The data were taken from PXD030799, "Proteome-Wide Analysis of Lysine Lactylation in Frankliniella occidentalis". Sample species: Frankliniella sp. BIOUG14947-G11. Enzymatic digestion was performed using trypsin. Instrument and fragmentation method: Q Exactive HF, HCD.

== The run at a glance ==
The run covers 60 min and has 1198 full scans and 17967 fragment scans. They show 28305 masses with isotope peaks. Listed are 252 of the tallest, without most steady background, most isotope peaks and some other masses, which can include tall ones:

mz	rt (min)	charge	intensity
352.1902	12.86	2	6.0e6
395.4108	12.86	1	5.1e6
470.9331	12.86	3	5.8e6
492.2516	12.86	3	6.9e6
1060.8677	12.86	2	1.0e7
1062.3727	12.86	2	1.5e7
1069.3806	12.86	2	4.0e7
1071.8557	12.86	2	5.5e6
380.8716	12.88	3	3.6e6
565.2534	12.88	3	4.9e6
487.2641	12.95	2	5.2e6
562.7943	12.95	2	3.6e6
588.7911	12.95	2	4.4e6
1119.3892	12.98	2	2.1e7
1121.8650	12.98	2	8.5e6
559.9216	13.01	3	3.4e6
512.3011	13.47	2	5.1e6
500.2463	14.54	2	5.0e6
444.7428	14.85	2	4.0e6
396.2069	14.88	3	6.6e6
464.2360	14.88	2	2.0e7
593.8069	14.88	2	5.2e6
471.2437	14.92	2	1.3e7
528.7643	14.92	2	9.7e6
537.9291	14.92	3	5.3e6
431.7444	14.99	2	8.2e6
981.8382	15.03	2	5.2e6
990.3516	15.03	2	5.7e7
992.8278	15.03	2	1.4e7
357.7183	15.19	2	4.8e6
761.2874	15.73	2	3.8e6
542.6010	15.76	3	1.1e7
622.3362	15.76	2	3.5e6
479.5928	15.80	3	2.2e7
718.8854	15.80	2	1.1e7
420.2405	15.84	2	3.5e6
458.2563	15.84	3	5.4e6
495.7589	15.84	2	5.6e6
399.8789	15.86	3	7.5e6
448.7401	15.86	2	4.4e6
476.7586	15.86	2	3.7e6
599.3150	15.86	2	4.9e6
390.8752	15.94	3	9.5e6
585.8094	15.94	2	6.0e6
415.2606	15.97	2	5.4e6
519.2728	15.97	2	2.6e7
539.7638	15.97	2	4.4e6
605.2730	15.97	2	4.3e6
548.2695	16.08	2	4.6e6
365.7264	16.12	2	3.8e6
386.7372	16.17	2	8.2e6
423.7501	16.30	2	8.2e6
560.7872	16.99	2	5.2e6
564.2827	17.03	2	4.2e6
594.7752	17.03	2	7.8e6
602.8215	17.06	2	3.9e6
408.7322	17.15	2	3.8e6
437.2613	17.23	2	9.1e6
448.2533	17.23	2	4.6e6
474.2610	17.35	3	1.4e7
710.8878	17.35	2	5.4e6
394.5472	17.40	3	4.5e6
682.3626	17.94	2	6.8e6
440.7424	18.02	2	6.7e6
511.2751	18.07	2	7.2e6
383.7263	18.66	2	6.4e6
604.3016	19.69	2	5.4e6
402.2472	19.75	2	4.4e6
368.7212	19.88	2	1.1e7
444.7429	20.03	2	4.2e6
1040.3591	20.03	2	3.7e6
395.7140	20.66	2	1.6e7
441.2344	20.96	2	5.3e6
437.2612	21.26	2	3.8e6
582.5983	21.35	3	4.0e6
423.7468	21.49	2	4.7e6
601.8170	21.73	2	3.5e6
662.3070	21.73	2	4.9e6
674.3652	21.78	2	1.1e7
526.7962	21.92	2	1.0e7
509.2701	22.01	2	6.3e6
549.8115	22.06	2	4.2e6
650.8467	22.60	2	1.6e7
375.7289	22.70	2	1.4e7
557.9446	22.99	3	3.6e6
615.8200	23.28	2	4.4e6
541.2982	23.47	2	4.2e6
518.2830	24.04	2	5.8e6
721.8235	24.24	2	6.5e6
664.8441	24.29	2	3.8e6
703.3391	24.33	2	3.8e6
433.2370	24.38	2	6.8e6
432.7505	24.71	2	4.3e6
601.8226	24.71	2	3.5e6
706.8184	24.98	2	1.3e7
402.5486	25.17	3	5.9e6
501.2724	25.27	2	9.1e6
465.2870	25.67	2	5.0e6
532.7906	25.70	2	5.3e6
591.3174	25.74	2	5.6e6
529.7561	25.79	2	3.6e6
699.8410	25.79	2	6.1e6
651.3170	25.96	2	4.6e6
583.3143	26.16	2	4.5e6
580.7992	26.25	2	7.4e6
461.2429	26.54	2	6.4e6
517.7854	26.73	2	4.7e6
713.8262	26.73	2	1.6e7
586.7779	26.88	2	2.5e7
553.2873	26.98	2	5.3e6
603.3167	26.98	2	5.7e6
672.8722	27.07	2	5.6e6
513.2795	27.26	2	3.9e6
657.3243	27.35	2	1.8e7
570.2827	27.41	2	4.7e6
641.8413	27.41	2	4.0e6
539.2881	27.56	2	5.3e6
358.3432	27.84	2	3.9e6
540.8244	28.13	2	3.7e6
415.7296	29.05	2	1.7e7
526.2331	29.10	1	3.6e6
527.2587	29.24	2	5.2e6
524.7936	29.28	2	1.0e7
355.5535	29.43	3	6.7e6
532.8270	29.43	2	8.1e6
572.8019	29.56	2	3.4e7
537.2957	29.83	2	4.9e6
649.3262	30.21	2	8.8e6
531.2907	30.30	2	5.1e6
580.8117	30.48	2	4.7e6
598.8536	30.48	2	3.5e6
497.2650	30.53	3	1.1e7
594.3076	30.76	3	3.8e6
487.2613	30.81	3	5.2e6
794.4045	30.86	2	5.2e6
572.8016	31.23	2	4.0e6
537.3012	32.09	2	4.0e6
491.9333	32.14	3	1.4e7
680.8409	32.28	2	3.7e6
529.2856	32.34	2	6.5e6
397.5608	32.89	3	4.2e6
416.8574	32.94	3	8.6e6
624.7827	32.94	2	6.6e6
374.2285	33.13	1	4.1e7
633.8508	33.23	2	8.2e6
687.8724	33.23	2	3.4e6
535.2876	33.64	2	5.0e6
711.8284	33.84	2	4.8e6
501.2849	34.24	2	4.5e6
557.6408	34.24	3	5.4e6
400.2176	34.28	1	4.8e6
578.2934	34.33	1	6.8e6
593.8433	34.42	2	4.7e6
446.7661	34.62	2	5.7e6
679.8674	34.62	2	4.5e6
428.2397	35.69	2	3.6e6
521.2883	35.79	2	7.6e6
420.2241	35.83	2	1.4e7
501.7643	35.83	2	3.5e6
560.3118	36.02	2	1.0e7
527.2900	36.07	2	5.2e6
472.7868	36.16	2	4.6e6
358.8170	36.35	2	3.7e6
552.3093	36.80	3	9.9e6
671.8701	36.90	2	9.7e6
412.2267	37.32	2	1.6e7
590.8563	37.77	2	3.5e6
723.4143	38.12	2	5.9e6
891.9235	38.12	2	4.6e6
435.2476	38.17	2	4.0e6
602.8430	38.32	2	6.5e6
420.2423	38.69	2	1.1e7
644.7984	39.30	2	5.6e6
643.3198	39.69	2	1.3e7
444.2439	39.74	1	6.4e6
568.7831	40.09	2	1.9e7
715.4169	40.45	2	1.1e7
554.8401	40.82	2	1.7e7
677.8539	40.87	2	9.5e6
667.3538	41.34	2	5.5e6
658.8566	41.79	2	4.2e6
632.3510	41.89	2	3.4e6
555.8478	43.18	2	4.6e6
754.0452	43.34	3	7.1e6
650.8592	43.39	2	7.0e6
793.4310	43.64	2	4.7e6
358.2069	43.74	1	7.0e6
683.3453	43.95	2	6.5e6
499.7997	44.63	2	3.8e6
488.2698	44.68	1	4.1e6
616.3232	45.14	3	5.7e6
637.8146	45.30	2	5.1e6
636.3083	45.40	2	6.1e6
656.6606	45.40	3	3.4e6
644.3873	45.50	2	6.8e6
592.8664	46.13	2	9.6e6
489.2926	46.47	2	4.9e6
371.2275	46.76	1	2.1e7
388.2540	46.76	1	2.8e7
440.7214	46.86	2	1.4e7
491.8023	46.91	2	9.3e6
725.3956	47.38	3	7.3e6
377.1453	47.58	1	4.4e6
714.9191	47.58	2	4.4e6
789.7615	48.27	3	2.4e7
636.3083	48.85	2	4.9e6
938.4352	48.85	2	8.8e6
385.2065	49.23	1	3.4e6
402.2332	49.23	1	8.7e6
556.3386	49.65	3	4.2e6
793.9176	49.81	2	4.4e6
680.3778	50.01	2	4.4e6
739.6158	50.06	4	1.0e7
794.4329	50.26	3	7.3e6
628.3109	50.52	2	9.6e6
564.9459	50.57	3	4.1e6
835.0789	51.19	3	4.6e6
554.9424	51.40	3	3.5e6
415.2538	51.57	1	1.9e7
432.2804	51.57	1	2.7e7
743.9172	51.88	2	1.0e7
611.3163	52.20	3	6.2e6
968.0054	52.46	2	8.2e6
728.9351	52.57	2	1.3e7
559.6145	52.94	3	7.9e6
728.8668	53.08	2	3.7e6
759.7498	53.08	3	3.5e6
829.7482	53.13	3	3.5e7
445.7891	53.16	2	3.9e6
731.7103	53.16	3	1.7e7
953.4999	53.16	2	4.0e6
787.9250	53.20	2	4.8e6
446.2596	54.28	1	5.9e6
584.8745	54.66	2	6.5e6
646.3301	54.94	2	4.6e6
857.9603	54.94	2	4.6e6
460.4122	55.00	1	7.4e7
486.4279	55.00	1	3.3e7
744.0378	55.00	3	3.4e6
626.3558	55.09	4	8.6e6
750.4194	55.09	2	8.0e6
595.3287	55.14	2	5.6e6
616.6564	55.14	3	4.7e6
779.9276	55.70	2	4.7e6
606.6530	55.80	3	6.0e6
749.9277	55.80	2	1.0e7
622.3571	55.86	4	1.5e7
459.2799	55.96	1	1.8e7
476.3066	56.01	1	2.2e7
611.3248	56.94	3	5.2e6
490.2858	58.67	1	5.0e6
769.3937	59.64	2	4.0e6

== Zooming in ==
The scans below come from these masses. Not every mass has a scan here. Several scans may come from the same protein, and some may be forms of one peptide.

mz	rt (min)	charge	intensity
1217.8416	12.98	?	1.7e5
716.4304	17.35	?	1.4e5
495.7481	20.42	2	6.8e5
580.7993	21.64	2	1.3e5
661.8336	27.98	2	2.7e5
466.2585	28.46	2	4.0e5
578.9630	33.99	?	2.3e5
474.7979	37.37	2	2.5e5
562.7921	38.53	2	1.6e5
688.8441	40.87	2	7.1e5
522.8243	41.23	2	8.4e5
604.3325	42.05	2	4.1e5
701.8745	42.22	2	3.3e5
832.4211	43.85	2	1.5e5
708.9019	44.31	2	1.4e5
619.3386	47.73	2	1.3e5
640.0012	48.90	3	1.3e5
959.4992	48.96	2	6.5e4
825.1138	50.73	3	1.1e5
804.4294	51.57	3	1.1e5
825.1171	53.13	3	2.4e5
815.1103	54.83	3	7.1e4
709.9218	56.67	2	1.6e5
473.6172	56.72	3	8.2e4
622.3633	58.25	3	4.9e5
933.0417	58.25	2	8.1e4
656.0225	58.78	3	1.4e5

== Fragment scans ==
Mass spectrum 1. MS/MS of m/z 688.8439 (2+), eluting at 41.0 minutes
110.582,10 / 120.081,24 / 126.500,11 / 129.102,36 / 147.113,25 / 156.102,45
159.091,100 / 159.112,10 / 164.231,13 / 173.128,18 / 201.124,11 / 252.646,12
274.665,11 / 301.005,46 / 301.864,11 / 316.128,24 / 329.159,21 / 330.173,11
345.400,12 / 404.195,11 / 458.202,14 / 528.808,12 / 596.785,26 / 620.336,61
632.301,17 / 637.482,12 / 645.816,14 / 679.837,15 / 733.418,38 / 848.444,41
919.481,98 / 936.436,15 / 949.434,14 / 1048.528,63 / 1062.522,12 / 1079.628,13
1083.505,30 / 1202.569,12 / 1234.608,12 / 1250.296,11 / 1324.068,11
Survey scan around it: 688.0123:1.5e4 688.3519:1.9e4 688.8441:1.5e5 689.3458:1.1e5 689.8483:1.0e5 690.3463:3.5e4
Interpreted peaks: y5 620.336 | y6 733.418 | y7 848.444 | y8 919.481 | y9 1048.528 | y10 1234.608 | b3 329.159 | b4 458.202 | b11 1202.569 | precursor-H2O++ 679.837 | internal-WE 316.128 | immonium W 159.091
Call: AAWEADLGTSK(+72.02)R
Certainty: fairly high
Source protein: Medium-chain specific acyl-CoA dehydrogenase, mitochondrial (LOC113208598, A0A6J1SL22, Frankliniella occidentalis)

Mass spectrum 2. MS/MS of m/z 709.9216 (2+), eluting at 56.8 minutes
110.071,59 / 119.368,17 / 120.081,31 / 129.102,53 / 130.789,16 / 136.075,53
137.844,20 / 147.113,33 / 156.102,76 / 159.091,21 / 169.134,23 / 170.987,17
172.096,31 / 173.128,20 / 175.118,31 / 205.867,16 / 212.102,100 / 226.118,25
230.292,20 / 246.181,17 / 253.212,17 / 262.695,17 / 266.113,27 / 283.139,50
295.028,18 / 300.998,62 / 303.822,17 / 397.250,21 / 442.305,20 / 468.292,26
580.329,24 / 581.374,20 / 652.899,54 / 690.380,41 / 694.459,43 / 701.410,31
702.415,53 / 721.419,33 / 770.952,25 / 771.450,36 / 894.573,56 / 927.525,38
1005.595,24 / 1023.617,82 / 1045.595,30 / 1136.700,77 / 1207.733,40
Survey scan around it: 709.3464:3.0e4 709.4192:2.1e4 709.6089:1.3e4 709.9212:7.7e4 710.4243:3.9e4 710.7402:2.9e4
Interpreted peaks: y1 147.113 | y3 397.250 | y4 468.292 | y5 581.374 | y6 694.459 | y7 894.573 | y8 1023.617 | y9 1136.700 | y10 1207.733 | y11++ 652.899 | b2 212.102 | b3 283.139 | b10++ 580.329 | y1-H2O 129.102 | b3-NH3 266.113 | precursor-NH3++ 701.410 | immonium H 110.071
Call: NPALEK(+72.02)LLAHIK
Certainty: fairly high
Source protein: 60S acidic ribosomal protein P0 (LOC113202923, A0A6J1RW12, Frankliniella occidentalis)

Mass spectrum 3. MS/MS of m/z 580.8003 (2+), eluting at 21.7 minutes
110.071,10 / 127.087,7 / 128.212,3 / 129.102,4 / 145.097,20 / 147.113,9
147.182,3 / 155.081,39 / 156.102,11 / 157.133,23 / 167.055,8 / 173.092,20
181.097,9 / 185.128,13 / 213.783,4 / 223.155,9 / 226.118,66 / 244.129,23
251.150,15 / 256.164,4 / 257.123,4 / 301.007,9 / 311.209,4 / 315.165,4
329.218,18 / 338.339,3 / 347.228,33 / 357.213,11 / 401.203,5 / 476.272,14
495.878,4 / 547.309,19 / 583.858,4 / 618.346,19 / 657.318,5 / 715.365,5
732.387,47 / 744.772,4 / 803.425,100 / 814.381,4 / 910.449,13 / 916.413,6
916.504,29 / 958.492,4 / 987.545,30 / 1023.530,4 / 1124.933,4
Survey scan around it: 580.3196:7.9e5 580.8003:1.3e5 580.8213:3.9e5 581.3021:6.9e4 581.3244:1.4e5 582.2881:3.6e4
Interpreted peaks: y1 147.113 | y2 347.228 | y3 476.272 | y7 910.449 | y8 1023.530 | b2 251.150 | b7 814.381 | y1-H2O 129.102 | y2-H2O 329.218 | a2 223.155 | immonium H 110.071
Call: HLTGEFEK(+72.02)K
Certainty: fairly high
Source protein: GTP-binding nuclear protein (LOC113207906, A0A6J1SGW7, Frankliniella occidentalis)

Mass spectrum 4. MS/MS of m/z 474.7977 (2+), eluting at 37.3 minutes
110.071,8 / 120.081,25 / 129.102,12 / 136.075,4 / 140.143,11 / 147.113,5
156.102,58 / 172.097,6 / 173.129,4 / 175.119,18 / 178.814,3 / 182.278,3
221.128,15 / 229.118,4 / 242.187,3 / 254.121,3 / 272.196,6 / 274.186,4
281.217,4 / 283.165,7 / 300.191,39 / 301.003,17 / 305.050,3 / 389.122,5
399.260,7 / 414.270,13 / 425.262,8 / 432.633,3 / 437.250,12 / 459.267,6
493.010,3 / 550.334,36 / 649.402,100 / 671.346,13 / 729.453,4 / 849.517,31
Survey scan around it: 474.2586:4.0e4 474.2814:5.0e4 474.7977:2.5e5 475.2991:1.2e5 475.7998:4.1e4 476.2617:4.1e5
Interpreted peaks: y1 175.119 | y2 274.186 | y3 437.250 | y4 550.334 | y5 649.402 | y6 849.517 | y6++ 425.262 | b2 300.191 | b3 399.260 | b2-NH3 283.165 | a2 272.196 | immonium Y 136.075
Call: VK(+72.02)VLYVR
Certainty: fairly high
Source protein: Heterogeneous nuclear ribonucleoprotein Q (KUF71_013549, A0AAE1LP97, Frankliniella fusca)

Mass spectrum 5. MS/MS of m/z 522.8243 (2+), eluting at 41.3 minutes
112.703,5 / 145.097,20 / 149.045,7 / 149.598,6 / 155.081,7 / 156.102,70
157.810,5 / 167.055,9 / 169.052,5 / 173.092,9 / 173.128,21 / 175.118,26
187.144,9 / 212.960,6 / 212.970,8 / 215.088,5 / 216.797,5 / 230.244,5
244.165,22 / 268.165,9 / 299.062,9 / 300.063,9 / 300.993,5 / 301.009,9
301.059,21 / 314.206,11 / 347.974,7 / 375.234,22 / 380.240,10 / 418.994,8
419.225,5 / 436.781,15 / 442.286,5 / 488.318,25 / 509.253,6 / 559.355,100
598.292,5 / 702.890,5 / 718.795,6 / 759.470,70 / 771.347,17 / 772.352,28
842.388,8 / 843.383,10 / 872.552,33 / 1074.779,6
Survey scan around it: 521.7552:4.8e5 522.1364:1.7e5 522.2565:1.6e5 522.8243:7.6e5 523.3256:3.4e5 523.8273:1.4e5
Interpreted peaks: y1 175.118 | y3 488.318 | y6 759.470 | y6++ 380.240 | y7 872.552 | y7++ 436.781 | b2 173.092 | b2-H2O 155.081 | b3-H2O 268.165 | a2 145.097
Call: TAITAVK(+72.02)LR
Certainty: medium
Source protein: Uncharacterized protein LOC113212818 (LOC113212818, A0A6J1T9P5, Frankliniella occidentalis), if the peptide is right

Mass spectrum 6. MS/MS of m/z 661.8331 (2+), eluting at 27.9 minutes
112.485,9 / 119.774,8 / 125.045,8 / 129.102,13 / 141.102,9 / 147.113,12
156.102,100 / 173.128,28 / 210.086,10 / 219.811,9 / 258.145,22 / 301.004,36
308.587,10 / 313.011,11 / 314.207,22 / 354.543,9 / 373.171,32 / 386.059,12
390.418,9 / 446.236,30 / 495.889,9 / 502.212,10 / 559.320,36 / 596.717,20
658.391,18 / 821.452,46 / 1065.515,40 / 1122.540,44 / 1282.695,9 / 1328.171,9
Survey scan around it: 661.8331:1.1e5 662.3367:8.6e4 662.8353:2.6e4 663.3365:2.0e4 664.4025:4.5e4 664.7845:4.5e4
Interpreted peaks: y1 147.113 | y4 446.236 | y5 559.320 | y6 658.391 | y7 821.452 | y9 1065.515 | y10 1122.540 | b2 258.145 | b3 373.171 | b4 502.212 | y1-H2O 129.102 | a1 173.128
Call: K(+72.02)GDEYVINGQK
Certainty: fairly high
Source protein: Medium-chain specific acyl-CoA dehydrogenase, mitochondrial (LOC113208598, A0A6J1SL22, Frankliniella occidentalis)

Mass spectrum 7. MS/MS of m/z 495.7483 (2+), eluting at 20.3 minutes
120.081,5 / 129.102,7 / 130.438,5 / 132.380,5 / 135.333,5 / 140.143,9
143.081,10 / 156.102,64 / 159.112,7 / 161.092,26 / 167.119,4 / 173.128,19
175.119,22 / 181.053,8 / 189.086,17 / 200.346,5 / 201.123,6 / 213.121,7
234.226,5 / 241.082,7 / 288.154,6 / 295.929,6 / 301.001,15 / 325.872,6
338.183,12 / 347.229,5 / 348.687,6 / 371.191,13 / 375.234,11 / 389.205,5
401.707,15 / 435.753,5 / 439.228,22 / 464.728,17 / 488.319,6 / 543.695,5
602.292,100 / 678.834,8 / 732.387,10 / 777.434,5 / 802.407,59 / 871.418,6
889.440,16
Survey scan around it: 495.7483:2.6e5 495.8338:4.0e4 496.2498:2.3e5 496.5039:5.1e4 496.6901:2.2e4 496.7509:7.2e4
Interpreted peaks: y1 175.119 | y2 338.183 | y3 439.228 | y4 602.292 | y5 802.407 | y5++ 401.707 | y6 889.440 | b2 189.086 | b3 389.205 | b3-H2O 371.191 | a2 161.092 | internal-SK(+72.02) 288.154
Call: TSK(+72.02)YTYR
Certainty: fairly high
Source protein: Paramyosin, long form (KUF71_022685, A0AAE1H2U8, Frankliniella fusca)

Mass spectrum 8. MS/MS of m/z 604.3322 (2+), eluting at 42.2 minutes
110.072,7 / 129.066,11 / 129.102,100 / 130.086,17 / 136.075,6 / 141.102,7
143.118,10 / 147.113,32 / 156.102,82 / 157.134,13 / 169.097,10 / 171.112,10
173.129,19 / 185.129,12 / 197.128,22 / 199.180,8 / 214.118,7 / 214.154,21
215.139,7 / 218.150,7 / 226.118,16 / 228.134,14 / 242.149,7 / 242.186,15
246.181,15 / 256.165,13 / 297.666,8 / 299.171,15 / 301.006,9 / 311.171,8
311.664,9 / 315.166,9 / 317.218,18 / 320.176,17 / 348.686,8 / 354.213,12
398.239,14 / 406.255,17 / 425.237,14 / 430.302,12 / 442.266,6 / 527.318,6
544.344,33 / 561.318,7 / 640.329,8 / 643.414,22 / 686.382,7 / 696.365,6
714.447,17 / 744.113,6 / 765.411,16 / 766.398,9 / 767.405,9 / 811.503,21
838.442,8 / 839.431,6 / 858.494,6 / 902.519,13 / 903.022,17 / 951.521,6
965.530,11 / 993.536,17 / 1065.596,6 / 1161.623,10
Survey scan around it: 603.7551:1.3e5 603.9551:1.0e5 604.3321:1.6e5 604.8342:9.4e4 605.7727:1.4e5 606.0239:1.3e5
Interpreted peaks: y1 147.113 | y6 766.398 | b2 171.112 | b3 242.149 | b4 442.266 | y1-H2O 129.102 | y1-NH3 130.086 | b4-NH3 425.237 | a2 143.118 | a3 214.154 | immonium Y 136.075
Call: VAAK(+72.02)LDDIYK
Certainty: low
Source protein: Heterogeneous nuclear ribonucleoprotein Q (KUF71_013549, A0AAE1LP97, Frankliniella fusca), if the peptide is right

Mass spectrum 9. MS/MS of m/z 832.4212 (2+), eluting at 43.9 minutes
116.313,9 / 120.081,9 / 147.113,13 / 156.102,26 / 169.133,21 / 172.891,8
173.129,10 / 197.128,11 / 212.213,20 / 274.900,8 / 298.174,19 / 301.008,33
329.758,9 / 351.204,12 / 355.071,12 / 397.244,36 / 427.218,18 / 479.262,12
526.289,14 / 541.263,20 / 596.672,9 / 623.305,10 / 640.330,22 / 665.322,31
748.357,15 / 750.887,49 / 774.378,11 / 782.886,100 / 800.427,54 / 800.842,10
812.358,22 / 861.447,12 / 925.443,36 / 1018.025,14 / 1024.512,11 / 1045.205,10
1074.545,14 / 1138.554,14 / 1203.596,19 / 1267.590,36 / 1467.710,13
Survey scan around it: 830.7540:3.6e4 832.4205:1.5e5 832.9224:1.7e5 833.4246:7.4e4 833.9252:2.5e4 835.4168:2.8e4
Interpreted peaks: y1 147.113 | y3 351.204 | y5 479.262 | y7 665.322 | y8 812.358 | y9 925.443 | y10 1024.512 | y11 1138.554 | y12 1267.590 | y13 1467.710 | y14++ 782.886 | b2 197.128 | b3 397.244 | b4 526.289 | b5 640.330 | y8-CH4SO 748.357 | y9-CH4SO 861.447 | y12-CH4SO 1203.596 | y14-CH4SO++ 750.887 | y14-NH3++ 774.378 | b5-NH3 623.305 | a2 169.133 | precursor-CH4SO++ 800.427 | internal-PK(+72.02) 298.174 | internal-PK(+72.02)E 427.218 | internal-PK(+72.02)EN 541.263 | immonium F 120.081
Call: VPK(+72.02)ENVLM(+15.99)GEGAGFK
Certainty: fairly high
Source protein: Medium-chain specific acyl-CoA dehydrogenase, mitochondrial (LOC113208598, A0A6J1SL22, Frankliniella occidentalis)

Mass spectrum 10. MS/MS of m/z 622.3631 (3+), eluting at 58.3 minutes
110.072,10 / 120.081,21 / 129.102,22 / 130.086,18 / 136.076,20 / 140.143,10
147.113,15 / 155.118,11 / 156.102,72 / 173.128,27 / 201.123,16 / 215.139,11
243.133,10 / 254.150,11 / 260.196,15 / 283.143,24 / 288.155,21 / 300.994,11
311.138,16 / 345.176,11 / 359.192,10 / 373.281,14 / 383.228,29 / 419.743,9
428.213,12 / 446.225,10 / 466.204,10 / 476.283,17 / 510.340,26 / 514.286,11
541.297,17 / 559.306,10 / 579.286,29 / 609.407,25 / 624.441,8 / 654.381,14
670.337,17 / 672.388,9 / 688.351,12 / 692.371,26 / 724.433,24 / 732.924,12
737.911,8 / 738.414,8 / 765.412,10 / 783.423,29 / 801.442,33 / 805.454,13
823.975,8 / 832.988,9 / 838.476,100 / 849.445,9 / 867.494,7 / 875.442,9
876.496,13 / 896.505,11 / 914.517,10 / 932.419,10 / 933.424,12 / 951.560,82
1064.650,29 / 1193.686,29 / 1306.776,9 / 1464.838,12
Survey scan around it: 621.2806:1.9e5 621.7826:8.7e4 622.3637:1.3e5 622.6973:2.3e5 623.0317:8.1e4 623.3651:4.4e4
Interpreted peaks: y1 147.113 | y2 260.196 | y3 373.281 | y4 510.340 | y5 609.407 | y6 724.433 | y7 838.476 | y7++ 419.743 | y8 951.560 | y8++ 476.283 | y9 1064.650 | y10 1193.686 | y11 1306.776 | y13 1464.838 | y13++ 732.924 | y14++ 832.988 | y15++ 876.496 | b2 201.123 | b5 559.306 | b6 672.388 | b8 914.517 | y1-H2O 129.102 | y1-NH3 130.086 | y14-H2O++ 823.975 | y15-H2O++ 867.494 | b3-H2O 383.228 | b5-H2O 541.297 | b6-H2O 654.381 | b7-H2O 783.423 | b8-H2O 896.505 | a2 173.128 | internal-TI 215.139 | internal-IE 243.133 | internal-SK(+72.02) 288.155 | internal-SK(+72.02)G 345.176 | internal-K(+72.02)GT 359.192 | internal-SK(+72.02)GT 446.225 | internal-NDVH 466.204 | immonium H 110.072
Call: ISK(+72.02)GTIEIINDVHILK
Certainty: fairly high
Source protein: 60S acidic ribosomal protein P0 (LOC113202923, A0A6J1RW12, Frankliniella occidentalis)

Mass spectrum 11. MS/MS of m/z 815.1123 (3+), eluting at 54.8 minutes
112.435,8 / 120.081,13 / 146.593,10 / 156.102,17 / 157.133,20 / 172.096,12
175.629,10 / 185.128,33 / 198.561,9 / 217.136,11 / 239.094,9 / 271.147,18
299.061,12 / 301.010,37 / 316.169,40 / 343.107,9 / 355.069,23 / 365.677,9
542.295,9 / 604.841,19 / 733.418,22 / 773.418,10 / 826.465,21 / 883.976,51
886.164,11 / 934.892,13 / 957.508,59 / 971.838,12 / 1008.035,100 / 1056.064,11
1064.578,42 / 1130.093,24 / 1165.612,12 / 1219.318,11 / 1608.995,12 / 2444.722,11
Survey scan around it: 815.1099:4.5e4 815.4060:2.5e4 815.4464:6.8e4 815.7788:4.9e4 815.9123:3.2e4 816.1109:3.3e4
Interpreted peaks: y8 773.418 | y13++ 604.841 | y15++ 733.418 | y16++ 826.465 | y17++ 883.976 | y18++ 957.508 | y19++ 1008.035 | y20++ 1064.578 | y21++ 1130.093 | y22++ 1165.612 | b2 185.128 | b3 316.169 | y20-NH3++ 1056.064 | a2 157.133 | immonium F 120.081
Call: IAMLTFDK(+58.01)TRPPVAAGATGLAQR
Certainty: low
Source protein: Medium-chain specific acyl-CoA dehydrogenase, mitochondrial (LOC113208598, A0A6J1SL22, Frankliniella occidentalis), if the peptide is right

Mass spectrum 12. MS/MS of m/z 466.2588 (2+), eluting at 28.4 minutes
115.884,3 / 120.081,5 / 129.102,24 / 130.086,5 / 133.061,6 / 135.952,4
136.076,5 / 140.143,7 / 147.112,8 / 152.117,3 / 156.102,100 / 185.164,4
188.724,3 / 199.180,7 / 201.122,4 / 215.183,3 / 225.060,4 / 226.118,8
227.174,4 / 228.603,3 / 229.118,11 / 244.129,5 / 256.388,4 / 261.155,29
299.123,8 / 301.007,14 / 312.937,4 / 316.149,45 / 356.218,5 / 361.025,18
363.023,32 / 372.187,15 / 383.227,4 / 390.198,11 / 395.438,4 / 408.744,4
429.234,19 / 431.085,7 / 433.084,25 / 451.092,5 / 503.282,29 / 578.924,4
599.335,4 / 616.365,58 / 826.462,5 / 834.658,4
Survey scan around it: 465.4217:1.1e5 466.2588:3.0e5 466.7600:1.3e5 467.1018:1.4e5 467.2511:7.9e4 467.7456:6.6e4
Interpreted peaks: y1 147.112 | y2 261.155 | y3 390.198 | y4 503.282 | y5 616.365 | y6++ 408.744 | b2 316.149 | b3 429.234 | y1-H2O 129.102 | y1-NH3 130.086 | y2-NH3 244.129 | y3-H2O 372.187 | y5-NH3 599.335 | b2-NH3 299.123 | internal-LL-CO 199.180 | internal-LL 227.174 | internal-LLE 356.218
Call: DK(+72.02)LLENK
Certainty: fairly high
Source protein: 60S acidic ribosomal protein P0 (LOC113202923, A0A6J1RW12, Frankliniella occidentalis)

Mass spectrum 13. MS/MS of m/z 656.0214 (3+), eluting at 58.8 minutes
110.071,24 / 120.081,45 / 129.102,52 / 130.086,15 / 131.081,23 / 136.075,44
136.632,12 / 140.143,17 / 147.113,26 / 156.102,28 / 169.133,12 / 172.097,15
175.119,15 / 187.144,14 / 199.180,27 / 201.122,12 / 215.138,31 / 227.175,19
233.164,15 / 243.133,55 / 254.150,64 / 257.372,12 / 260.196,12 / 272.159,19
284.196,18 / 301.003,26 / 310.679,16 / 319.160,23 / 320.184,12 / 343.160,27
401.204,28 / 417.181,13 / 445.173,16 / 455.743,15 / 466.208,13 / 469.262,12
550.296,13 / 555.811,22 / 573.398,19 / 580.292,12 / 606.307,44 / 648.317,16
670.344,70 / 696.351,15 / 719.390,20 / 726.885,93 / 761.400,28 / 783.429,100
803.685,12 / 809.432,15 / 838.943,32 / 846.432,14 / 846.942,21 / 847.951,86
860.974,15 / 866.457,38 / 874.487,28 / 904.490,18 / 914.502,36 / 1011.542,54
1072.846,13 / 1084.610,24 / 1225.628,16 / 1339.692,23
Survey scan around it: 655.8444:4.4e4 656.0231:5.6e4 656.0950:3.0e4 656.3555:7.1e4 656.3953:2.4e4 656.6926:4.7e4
Interpreted peaks: y1 147.113 | y3 319.160 | y5 648.317 | y6 761.400 | y7 874.487 | y8 1011.542 | y9++ 555.811 | y10 1225.628 | y11 1339.692 | y11++ 670.344 | y12++ 726.885 | y13++ 783.429 | y14++ 847.951 | y15++ 904.490 | b3 272.159 | b4 401.204 | y1-H2O 129.102 | y1-NH3 130.086 | y14-H2O++ 838.943 | b3-H2O 254.150 | a2 131.081 | internal-TI-CO 187.144 | internal-II-CO 199.180 | internal-TI 215.138 | internal-II 227.175 | internal-IE 243.133 | internal-IND 343.160 | immonium H 110.071
Call: GTIEIINDVHILK(+72.02)EGDK
Certainty: medium
Source protein: 60S acidic ribosomal protein P0 (LOC113202923, A0A6J1RW12, Frankliniella occidentalis), if the peptide is right

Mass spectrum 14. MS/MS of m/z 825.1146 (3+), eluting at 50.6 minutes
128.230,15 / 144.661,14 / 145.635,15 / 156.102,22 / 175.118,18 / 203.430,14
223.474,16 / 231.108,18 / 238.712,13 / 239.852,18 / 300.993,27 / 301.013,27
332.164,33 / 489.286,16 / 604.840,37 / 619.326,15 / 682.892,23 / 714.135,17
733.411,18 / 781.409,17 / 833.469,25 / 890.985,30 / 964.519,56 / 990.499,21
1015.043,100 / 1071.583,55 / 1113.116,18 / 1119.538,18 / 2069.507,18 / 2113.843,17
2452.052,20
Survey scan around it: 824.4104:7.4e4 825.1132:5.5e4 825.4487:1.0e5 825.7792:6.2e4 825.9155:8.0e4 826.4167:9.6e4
Interpreted peaks: y1 175.118 | y13++ 604.840 | y14++ 682.892 | y15++ 733.411 | y16++ 833.469 | y17++ 890.985 | y18++ 964.519 | y19++ 1015.043 | y20++ 1071.583 | b3 332.164 | b8-H2O 990.499
Call: IAM(+15.99)LTFDK(+72.02)TRPPVAAGATGLAQR
Certainty: low
Source protein: Medium-chain specific acyl-CoA dehydrogenase, mitochondrial (LOC113208598, A0A6J1SL22, Frankliniella occidentalis), if the peptide is right

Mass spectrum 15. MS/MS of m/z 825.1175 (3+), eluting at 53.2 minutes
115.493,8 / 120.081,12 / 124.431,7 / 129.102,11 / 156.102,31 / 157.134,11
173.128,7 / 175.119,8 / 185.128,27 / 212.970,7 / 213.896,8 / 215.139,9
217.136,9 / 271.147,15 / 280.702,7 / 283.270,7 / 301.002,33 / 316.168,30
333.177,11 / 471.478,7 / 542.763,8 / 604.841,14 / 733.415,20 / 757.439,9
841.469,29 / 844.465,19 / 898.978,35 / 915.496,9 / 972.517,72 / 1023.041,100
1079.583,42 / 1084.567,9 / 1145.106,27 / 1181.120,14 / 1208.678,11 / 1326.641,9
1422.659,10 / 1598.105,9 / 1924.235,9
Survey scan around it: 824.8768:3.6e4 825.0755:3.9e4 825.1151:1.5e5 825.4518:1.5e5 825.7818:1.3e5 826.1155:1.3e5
Interpreted peaks: y1 175.119 | y9 844.465 | y10 915.496 | y13 1208.678 | y13++ 604.841 | y15++ 733.415 | b2 185.128 | b3 316.168 | a2 157.134 | immonium F 120.081
Call: IAMLTFDK(+86.04)TRPPVAAGATGLAQR picked at isotope +2
Certainty: low
Source protein: Medium-chain specific acyl-CoA dehydrogenase, mitochondrial (LOC113208598, A0A6J1SL22, Frankliniella occidentalis), if the peptide is right

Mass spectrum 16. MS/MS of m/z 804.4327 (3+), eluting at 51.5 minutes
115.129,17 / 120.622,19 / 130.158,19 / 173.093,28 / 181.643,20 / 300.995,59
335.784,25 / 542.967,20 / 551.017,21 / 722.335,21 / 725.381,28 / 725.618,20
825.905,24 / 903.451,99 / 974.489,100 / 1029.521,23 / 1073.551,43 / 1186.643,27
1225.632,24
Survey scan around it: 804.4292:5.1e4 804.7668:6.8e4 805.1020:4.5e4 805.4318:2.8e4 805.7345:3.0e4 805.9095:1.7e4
Interpreted peaks: y7 903.451 | y8 974.489 | y9 1073.551 | y10 1186.643 | b2 173.093 | b11 1029.521 | b13 1225.632 | b8-H2O 725.381
Call: TAIEASGLGQTPVLVAGNK(+72.02)EQQK
Certainty: low
Source protein: Medium-chain specific acyl-CoA dehydrogenase, mitochondrial (LOC113208598, A0A6J1SL22, Frankliniella occidentalis), if the peptide is right

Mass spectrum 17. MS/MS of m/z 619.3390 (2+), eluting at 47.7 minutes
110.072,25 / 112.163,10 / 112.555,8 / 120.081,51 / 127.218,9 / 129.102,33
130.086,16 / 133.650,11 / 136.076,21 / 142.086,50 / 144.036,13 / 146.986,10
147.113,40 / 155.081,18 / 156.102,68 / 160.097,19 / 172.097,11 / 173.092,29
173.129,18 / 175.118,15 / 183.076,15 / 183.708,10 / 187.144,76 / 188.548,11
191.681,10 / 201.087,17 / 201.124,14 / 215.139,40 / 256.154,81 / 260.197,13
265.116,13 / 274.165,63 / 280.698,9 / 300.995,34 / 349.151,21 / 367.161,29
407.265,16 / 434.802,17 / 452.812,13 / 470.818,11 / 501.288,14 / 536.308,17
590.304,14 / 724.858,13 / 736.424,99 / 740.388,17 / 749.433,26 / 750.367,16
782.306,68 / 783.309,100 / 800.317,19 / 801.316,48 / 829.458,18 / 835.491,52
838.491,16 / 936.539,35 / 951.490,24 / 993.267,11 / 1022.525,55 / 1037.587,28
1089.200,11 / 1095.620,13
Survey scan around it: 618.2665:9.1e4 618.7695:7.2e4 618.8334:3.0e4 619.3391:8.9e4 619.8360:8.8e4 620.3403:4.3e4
Interpreted peaks: y1 147.113 | y2 260.197 | y3 407.265 | y4 536.308 | y5 736.424 | y6 835.491 | y7 936.539 | y8 1037.587 | b2 201.087 | y1-H2O 129.102 | y1-NH3 130.086 | b2-H2O 183.076 | a2 173.092 | immonium F 120.081
Call: EATTVK(+72.02)EFLK
Certainty: fairly high
Source protein: 60S acidic ribosomal protein P0 (LOC113202923, A0A6J1RW12, Frankliniella occidentalis)

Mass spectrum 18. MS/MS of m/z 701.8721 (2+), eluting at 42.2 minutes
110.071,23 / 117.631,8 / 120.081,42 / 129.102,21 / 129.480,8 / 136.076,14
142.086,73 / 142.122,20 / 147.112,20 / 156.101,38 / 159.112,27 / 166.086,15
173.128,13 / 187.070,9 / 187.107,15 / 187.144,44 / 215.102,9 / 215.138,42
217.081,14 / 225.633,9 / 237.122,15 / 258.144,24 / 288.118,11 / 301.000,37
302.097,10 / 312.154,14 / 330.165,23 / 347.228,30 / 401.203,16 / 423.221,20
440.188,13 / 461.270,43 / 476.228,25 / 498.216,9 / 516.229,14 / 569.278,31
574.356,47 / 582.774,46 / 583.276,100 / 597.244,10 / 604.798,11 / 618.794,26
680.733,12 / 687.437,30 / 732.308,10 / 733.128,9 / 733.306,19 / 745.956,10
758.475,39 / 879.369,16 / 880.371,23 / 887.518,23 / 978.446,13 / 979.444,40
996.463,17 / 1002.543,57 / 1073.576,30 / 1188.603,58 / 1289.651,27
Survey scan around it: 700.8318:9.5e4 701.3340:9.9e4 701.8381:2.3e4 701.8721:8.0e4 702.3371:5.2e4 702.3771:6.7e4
Interpreted peaks: y1 147.112 | y2 347.228 | y3 461.270 | y4 574.356 | y5 687.437 | y6 758.475 | y7 887.518 | y8 1002.543 | y9 1073.576 | y10 1188.603 | y11 1289.651 | b2 215.138 | b3 330.165 | b4 401.203 | b5 516.229 | y1-H2O 129.102 | b3-H2O 312.154 | b5-H2O 498.216 | a2 187.144 | internal-TDA 288.118 | internal-DAD 302.097
Call: LTDADEALLNK(+72.02)K
Certainty: fairly high
Source protein: 40S ribosomal protein S8 (LOC113216693, A0A6J1TKS2, Frankliniella occidentalis)

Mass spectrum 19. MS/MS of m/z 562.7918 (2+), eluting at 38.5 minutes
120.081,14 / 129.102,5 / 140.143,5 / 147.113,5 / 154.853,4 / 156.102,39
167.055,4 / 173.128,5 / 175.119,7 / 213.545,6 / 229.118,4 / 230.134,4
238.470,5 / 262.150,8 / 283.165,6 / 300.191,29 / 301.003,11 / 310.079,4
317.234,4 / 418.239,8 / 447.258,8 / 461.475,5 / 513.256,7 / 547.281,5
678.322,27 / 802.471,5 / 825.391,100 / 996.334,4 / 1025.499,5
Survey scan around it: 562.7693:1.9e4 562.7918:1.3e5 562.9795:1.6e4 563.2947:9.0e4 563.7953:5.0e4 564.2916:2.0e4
Interpreted peaks: y1 175.119 | y2 262.150 | y4 418.239 | y5 547.281 | y6 678.322 | y7 825.391 | y8 1025.499 | y8++ 513.256 | b2 300.191 | b3 447.258 | b2-NH3 283.165 | immonium F 120.081
Call: VK(+72.02)FMEGVSR
Certainty: fairly high
Source protein: 60S acidic ribosomal protein P0 (LOC113202923, A0A6J1RW12, Frankliniella occidentalis)

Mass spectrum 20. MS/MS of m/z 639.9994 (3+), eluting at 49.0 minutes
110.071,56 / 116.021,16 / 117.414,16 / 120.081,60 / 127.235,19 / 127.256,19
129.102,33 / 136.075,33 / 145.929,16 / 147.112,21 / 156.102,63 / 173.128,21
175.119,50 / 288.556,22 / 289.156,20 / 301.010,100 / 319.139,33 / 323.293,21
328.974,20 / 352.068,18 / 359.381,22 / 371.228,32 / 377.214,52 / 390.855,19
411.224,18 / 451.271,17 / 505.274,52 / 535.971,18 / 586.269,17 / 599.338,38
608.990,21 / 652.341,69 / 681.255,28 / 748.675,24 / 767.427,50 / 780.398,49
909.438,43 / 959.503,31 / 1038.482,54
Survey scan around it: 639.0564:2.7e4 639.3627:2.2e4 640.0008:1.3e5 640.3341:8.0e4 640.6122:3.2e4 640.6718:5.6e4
Interpreted peaks: y1 175.119 | y3 377.214 | y4 505.274 | y5 652.341 | y6 780.398 | y7 909.438 | y8 1038.482 | b3 371.228 | b5 599.338 | b7 767.427 | precursor++ 959.503 | internal-EPAL 411.224 | immonium F 120.081
Call: VAK(+72.02)VEPALEEQFQTTR
Certainty: fairly high
Source protein: 40S ribosomal protein S8 (LOC113216693, A0A6J1TKS2, Frankliniella occidentalis)

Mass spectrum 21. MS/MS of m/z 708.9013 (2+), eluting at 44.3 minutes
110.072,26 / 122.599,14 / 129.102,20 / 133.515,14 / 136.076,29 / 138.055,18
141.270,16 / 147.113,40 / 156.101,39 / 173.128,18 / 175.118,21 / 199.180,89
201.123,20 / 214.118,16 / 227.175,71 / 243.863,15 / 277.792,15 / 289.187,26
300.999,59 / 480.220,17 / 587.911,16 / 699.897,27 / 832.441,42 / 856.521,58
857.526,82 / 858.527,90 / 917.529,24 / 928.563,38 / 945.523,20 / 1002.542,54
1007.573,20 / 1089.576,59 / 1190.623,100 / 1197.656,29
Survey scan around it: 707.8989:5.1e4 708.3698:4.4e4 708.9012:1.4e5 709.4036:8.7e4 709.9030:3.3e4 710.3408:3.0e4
Interpreted peaks: y1 147.113 | y3 289.187 | y7 832.441 | y8 945.523 | y9 1002.542 | y10 1089.576 | y11 1190.623 | b2 227.175 | y1-H2O 129.102 | y2-NH3 201.123 | a2 199.180 | precursor-H2O++ 699.897
Call: LLTSGLDEK(+72.02)VAAK
Certainty: low
Competing matches: LITSGLDEK(+72.02)VAAK - low
Mass alone cannot separate the I and L versions.
Source protein: Heterogeneous nuclear ribonucleoprotein Q (KUF71_013549, A0AAE1LP97, Frankliniella fusca)

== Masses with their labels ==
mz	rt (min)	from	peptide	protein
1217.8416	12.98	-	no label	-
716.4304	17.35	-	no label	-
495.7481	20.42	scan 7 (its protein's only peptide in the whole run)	TSK(+72.02)YTYR	Paramyosin, long form (A0AAE1H2U8) (rests on one peptide)
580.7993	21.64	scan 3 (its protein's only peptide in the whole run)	HLTGEFEK(+72.02)K	GTP-binding nuclear protein (A0A6J1SGW7) (rests on one peptide)
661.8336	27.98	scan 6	K(+72.02)GDEYVINGQK	Medium-chain specific acyl-CoA dehydrogenase, mitochondrial (A0A6J1SL22)
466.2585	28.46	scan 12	DK(+72.02)LLENK	60S acidic ribosomal protein P0 (A0A6J1RW12)
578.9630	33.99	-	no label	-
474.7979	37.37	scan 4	VK(+72.02)VLYVR	Heterogeneous nuclear ribonucleoprotein Q (A0AAE1LP97)
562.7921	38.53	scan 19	VK(+72.02)FMEGVSR	60S acidic ribosomal protein P0 (A0A6J1RW12)
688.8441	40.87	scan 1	AAWEADLGTSK(+72.02)R	Medium-chain specific acyl-CoA dehydrogenase, mitochondrial (A0A6J1SL22)
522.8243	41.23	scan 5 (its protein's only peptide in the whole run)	TAITAVK(+72.02)LR (uncertain)	Uncharacterized protein LOC113212818 (A0A6J1T9P5), if the peptide is right (rests on one peptide)
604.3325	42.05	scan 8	VAAK(+72.02)LDDIYK (only a guess)	Heterogeneous nuclear ribonucleoprotein Q (A0AAE1LP97), if the peptide is right
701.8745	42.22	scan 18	LTDADEALLNK(+72.02)K	40S ribosomal protein S8 (A0A6J1TKS2)
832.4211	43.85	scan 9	VPK(+72.02)ENVLM(+15.99)GEGAGFK	Medium-chain specific acyl-CoA dehydrogenase, mitochondrial (A0A6J1SL22)
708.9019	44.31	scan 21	LLTSGLDEK(+72.02)VAAK (I or L uncertain)	Heterogeneous nuclear ribonucleoprotein Q (A0AAE1LP97)
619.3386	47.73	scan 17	EATTVK(+72.02)EFLK	60S acidic ribosomal protein P0 (A0A6J1RW12)
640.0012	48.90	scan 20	VAK(+72.02)VEPALEEQFQTTR	40S ribosomal protein S8 (A0A6J1TKS2)
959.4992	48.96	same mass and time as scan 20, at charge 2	VAK(+72.02)VEPALEEQFQTTR	40S ribosomal protein S8 (A0A6J1TKS2)
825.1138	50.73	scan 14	IAM(+15.99)LTFDK(+72.02)TRPPVAAGATGLAQR (only a guess)	Medium-chain specific acyl-CoA dehydrogenase, mitochondrial (A0A6J1SL22), if the peptide is right
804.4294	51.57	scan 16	TAIEASGLGQTPVLVAGNK(+72.02)EQQK (only a guess)	Medium-chain specific acyl-CoA dehydrogenase, mitochondrial (A0A6J1SL22), if the peptide is right
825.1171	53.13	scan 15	IAMLTFDK(+86.04)TRPPVAAGATGLAQR picked at isotope +2 (only a guess)	Medium-chain specific acyl-CoA dehydrogenase, mitochondrial (A0A6J1SL22), if the peptide is right
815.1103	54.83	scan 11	IAMLTFDK(+58.01)TRPPVAAGATGLAQR (only a guess)	Medium-chain specific acyl-CoA dehydrogenase, mitochondrial (A0A6J1SL22), if the peptide is right
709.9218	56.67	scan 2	NPALEK(+72.02)LLAHIK	60S acidic ribosomal protein P0 (A0A6J1RW12)
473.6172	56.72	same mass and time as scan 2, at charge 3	NPALEK(+72.02)LLAHIK	60S acidic ribosomal protein P0 (A0A6J1RW12)
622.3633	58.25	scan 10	ISK(+72.02)GTIEIINDVHILK	60S acidic ribosomal protein P0 (A0A6J1RW12)
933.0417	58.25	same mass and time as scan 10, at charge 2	ISK(+72.02)GTIEIINDVHILK	60S acidic ribosomal protein P0 (A0A6J1RW12)
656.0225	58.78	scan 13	GTIEIINDVHILK(+72.02)EGDK (uncertain)	60S acidic ribosomal protein P0 (A0A6J1RW12), if the peptide is right

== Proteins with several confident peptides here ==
- Scans 1, 6 and 9: 3 peptides of Medium-chain specific acyl-CoA dehydrogenase, mitochondrial (LOC113208598, A0A6J1SL22, Frankliniella occidentalis). These scans cover residues 181-191, 259-273 and 342-353 of its 425 residues. Scans 11, 14, 15 and 16 may belong here too.
- Scans 2, 10, 12, 17 and 19: 5 peptides of 60S acidic ribosomal protein P0 (LOC113202923, A0A6J1RW12, Frankliniella occidentalis). These scans cover residues 72-83, 100-106, 147-162, 213-221 and 261-270 of its 314 residues. Scan 13 may belong here too.
- Scans 4 and 21: 2 peptides of Heterogeneous nuclear ribonucleoprotein Q (KUF71_013549, A0AAE1LP97, Frankliniella fusca). These scans cover residues 25-37 and 336-342 of its 470 residues. Scan 8 may belong here too.
- Scans 18 and 20: 2 peptides of 40S ribosomal protein S8 (LOC113216693, A0A6J1TKS2, Frankliniella occidentalis). These scans cover residues 129-140 and 155-170 of its 208 residues.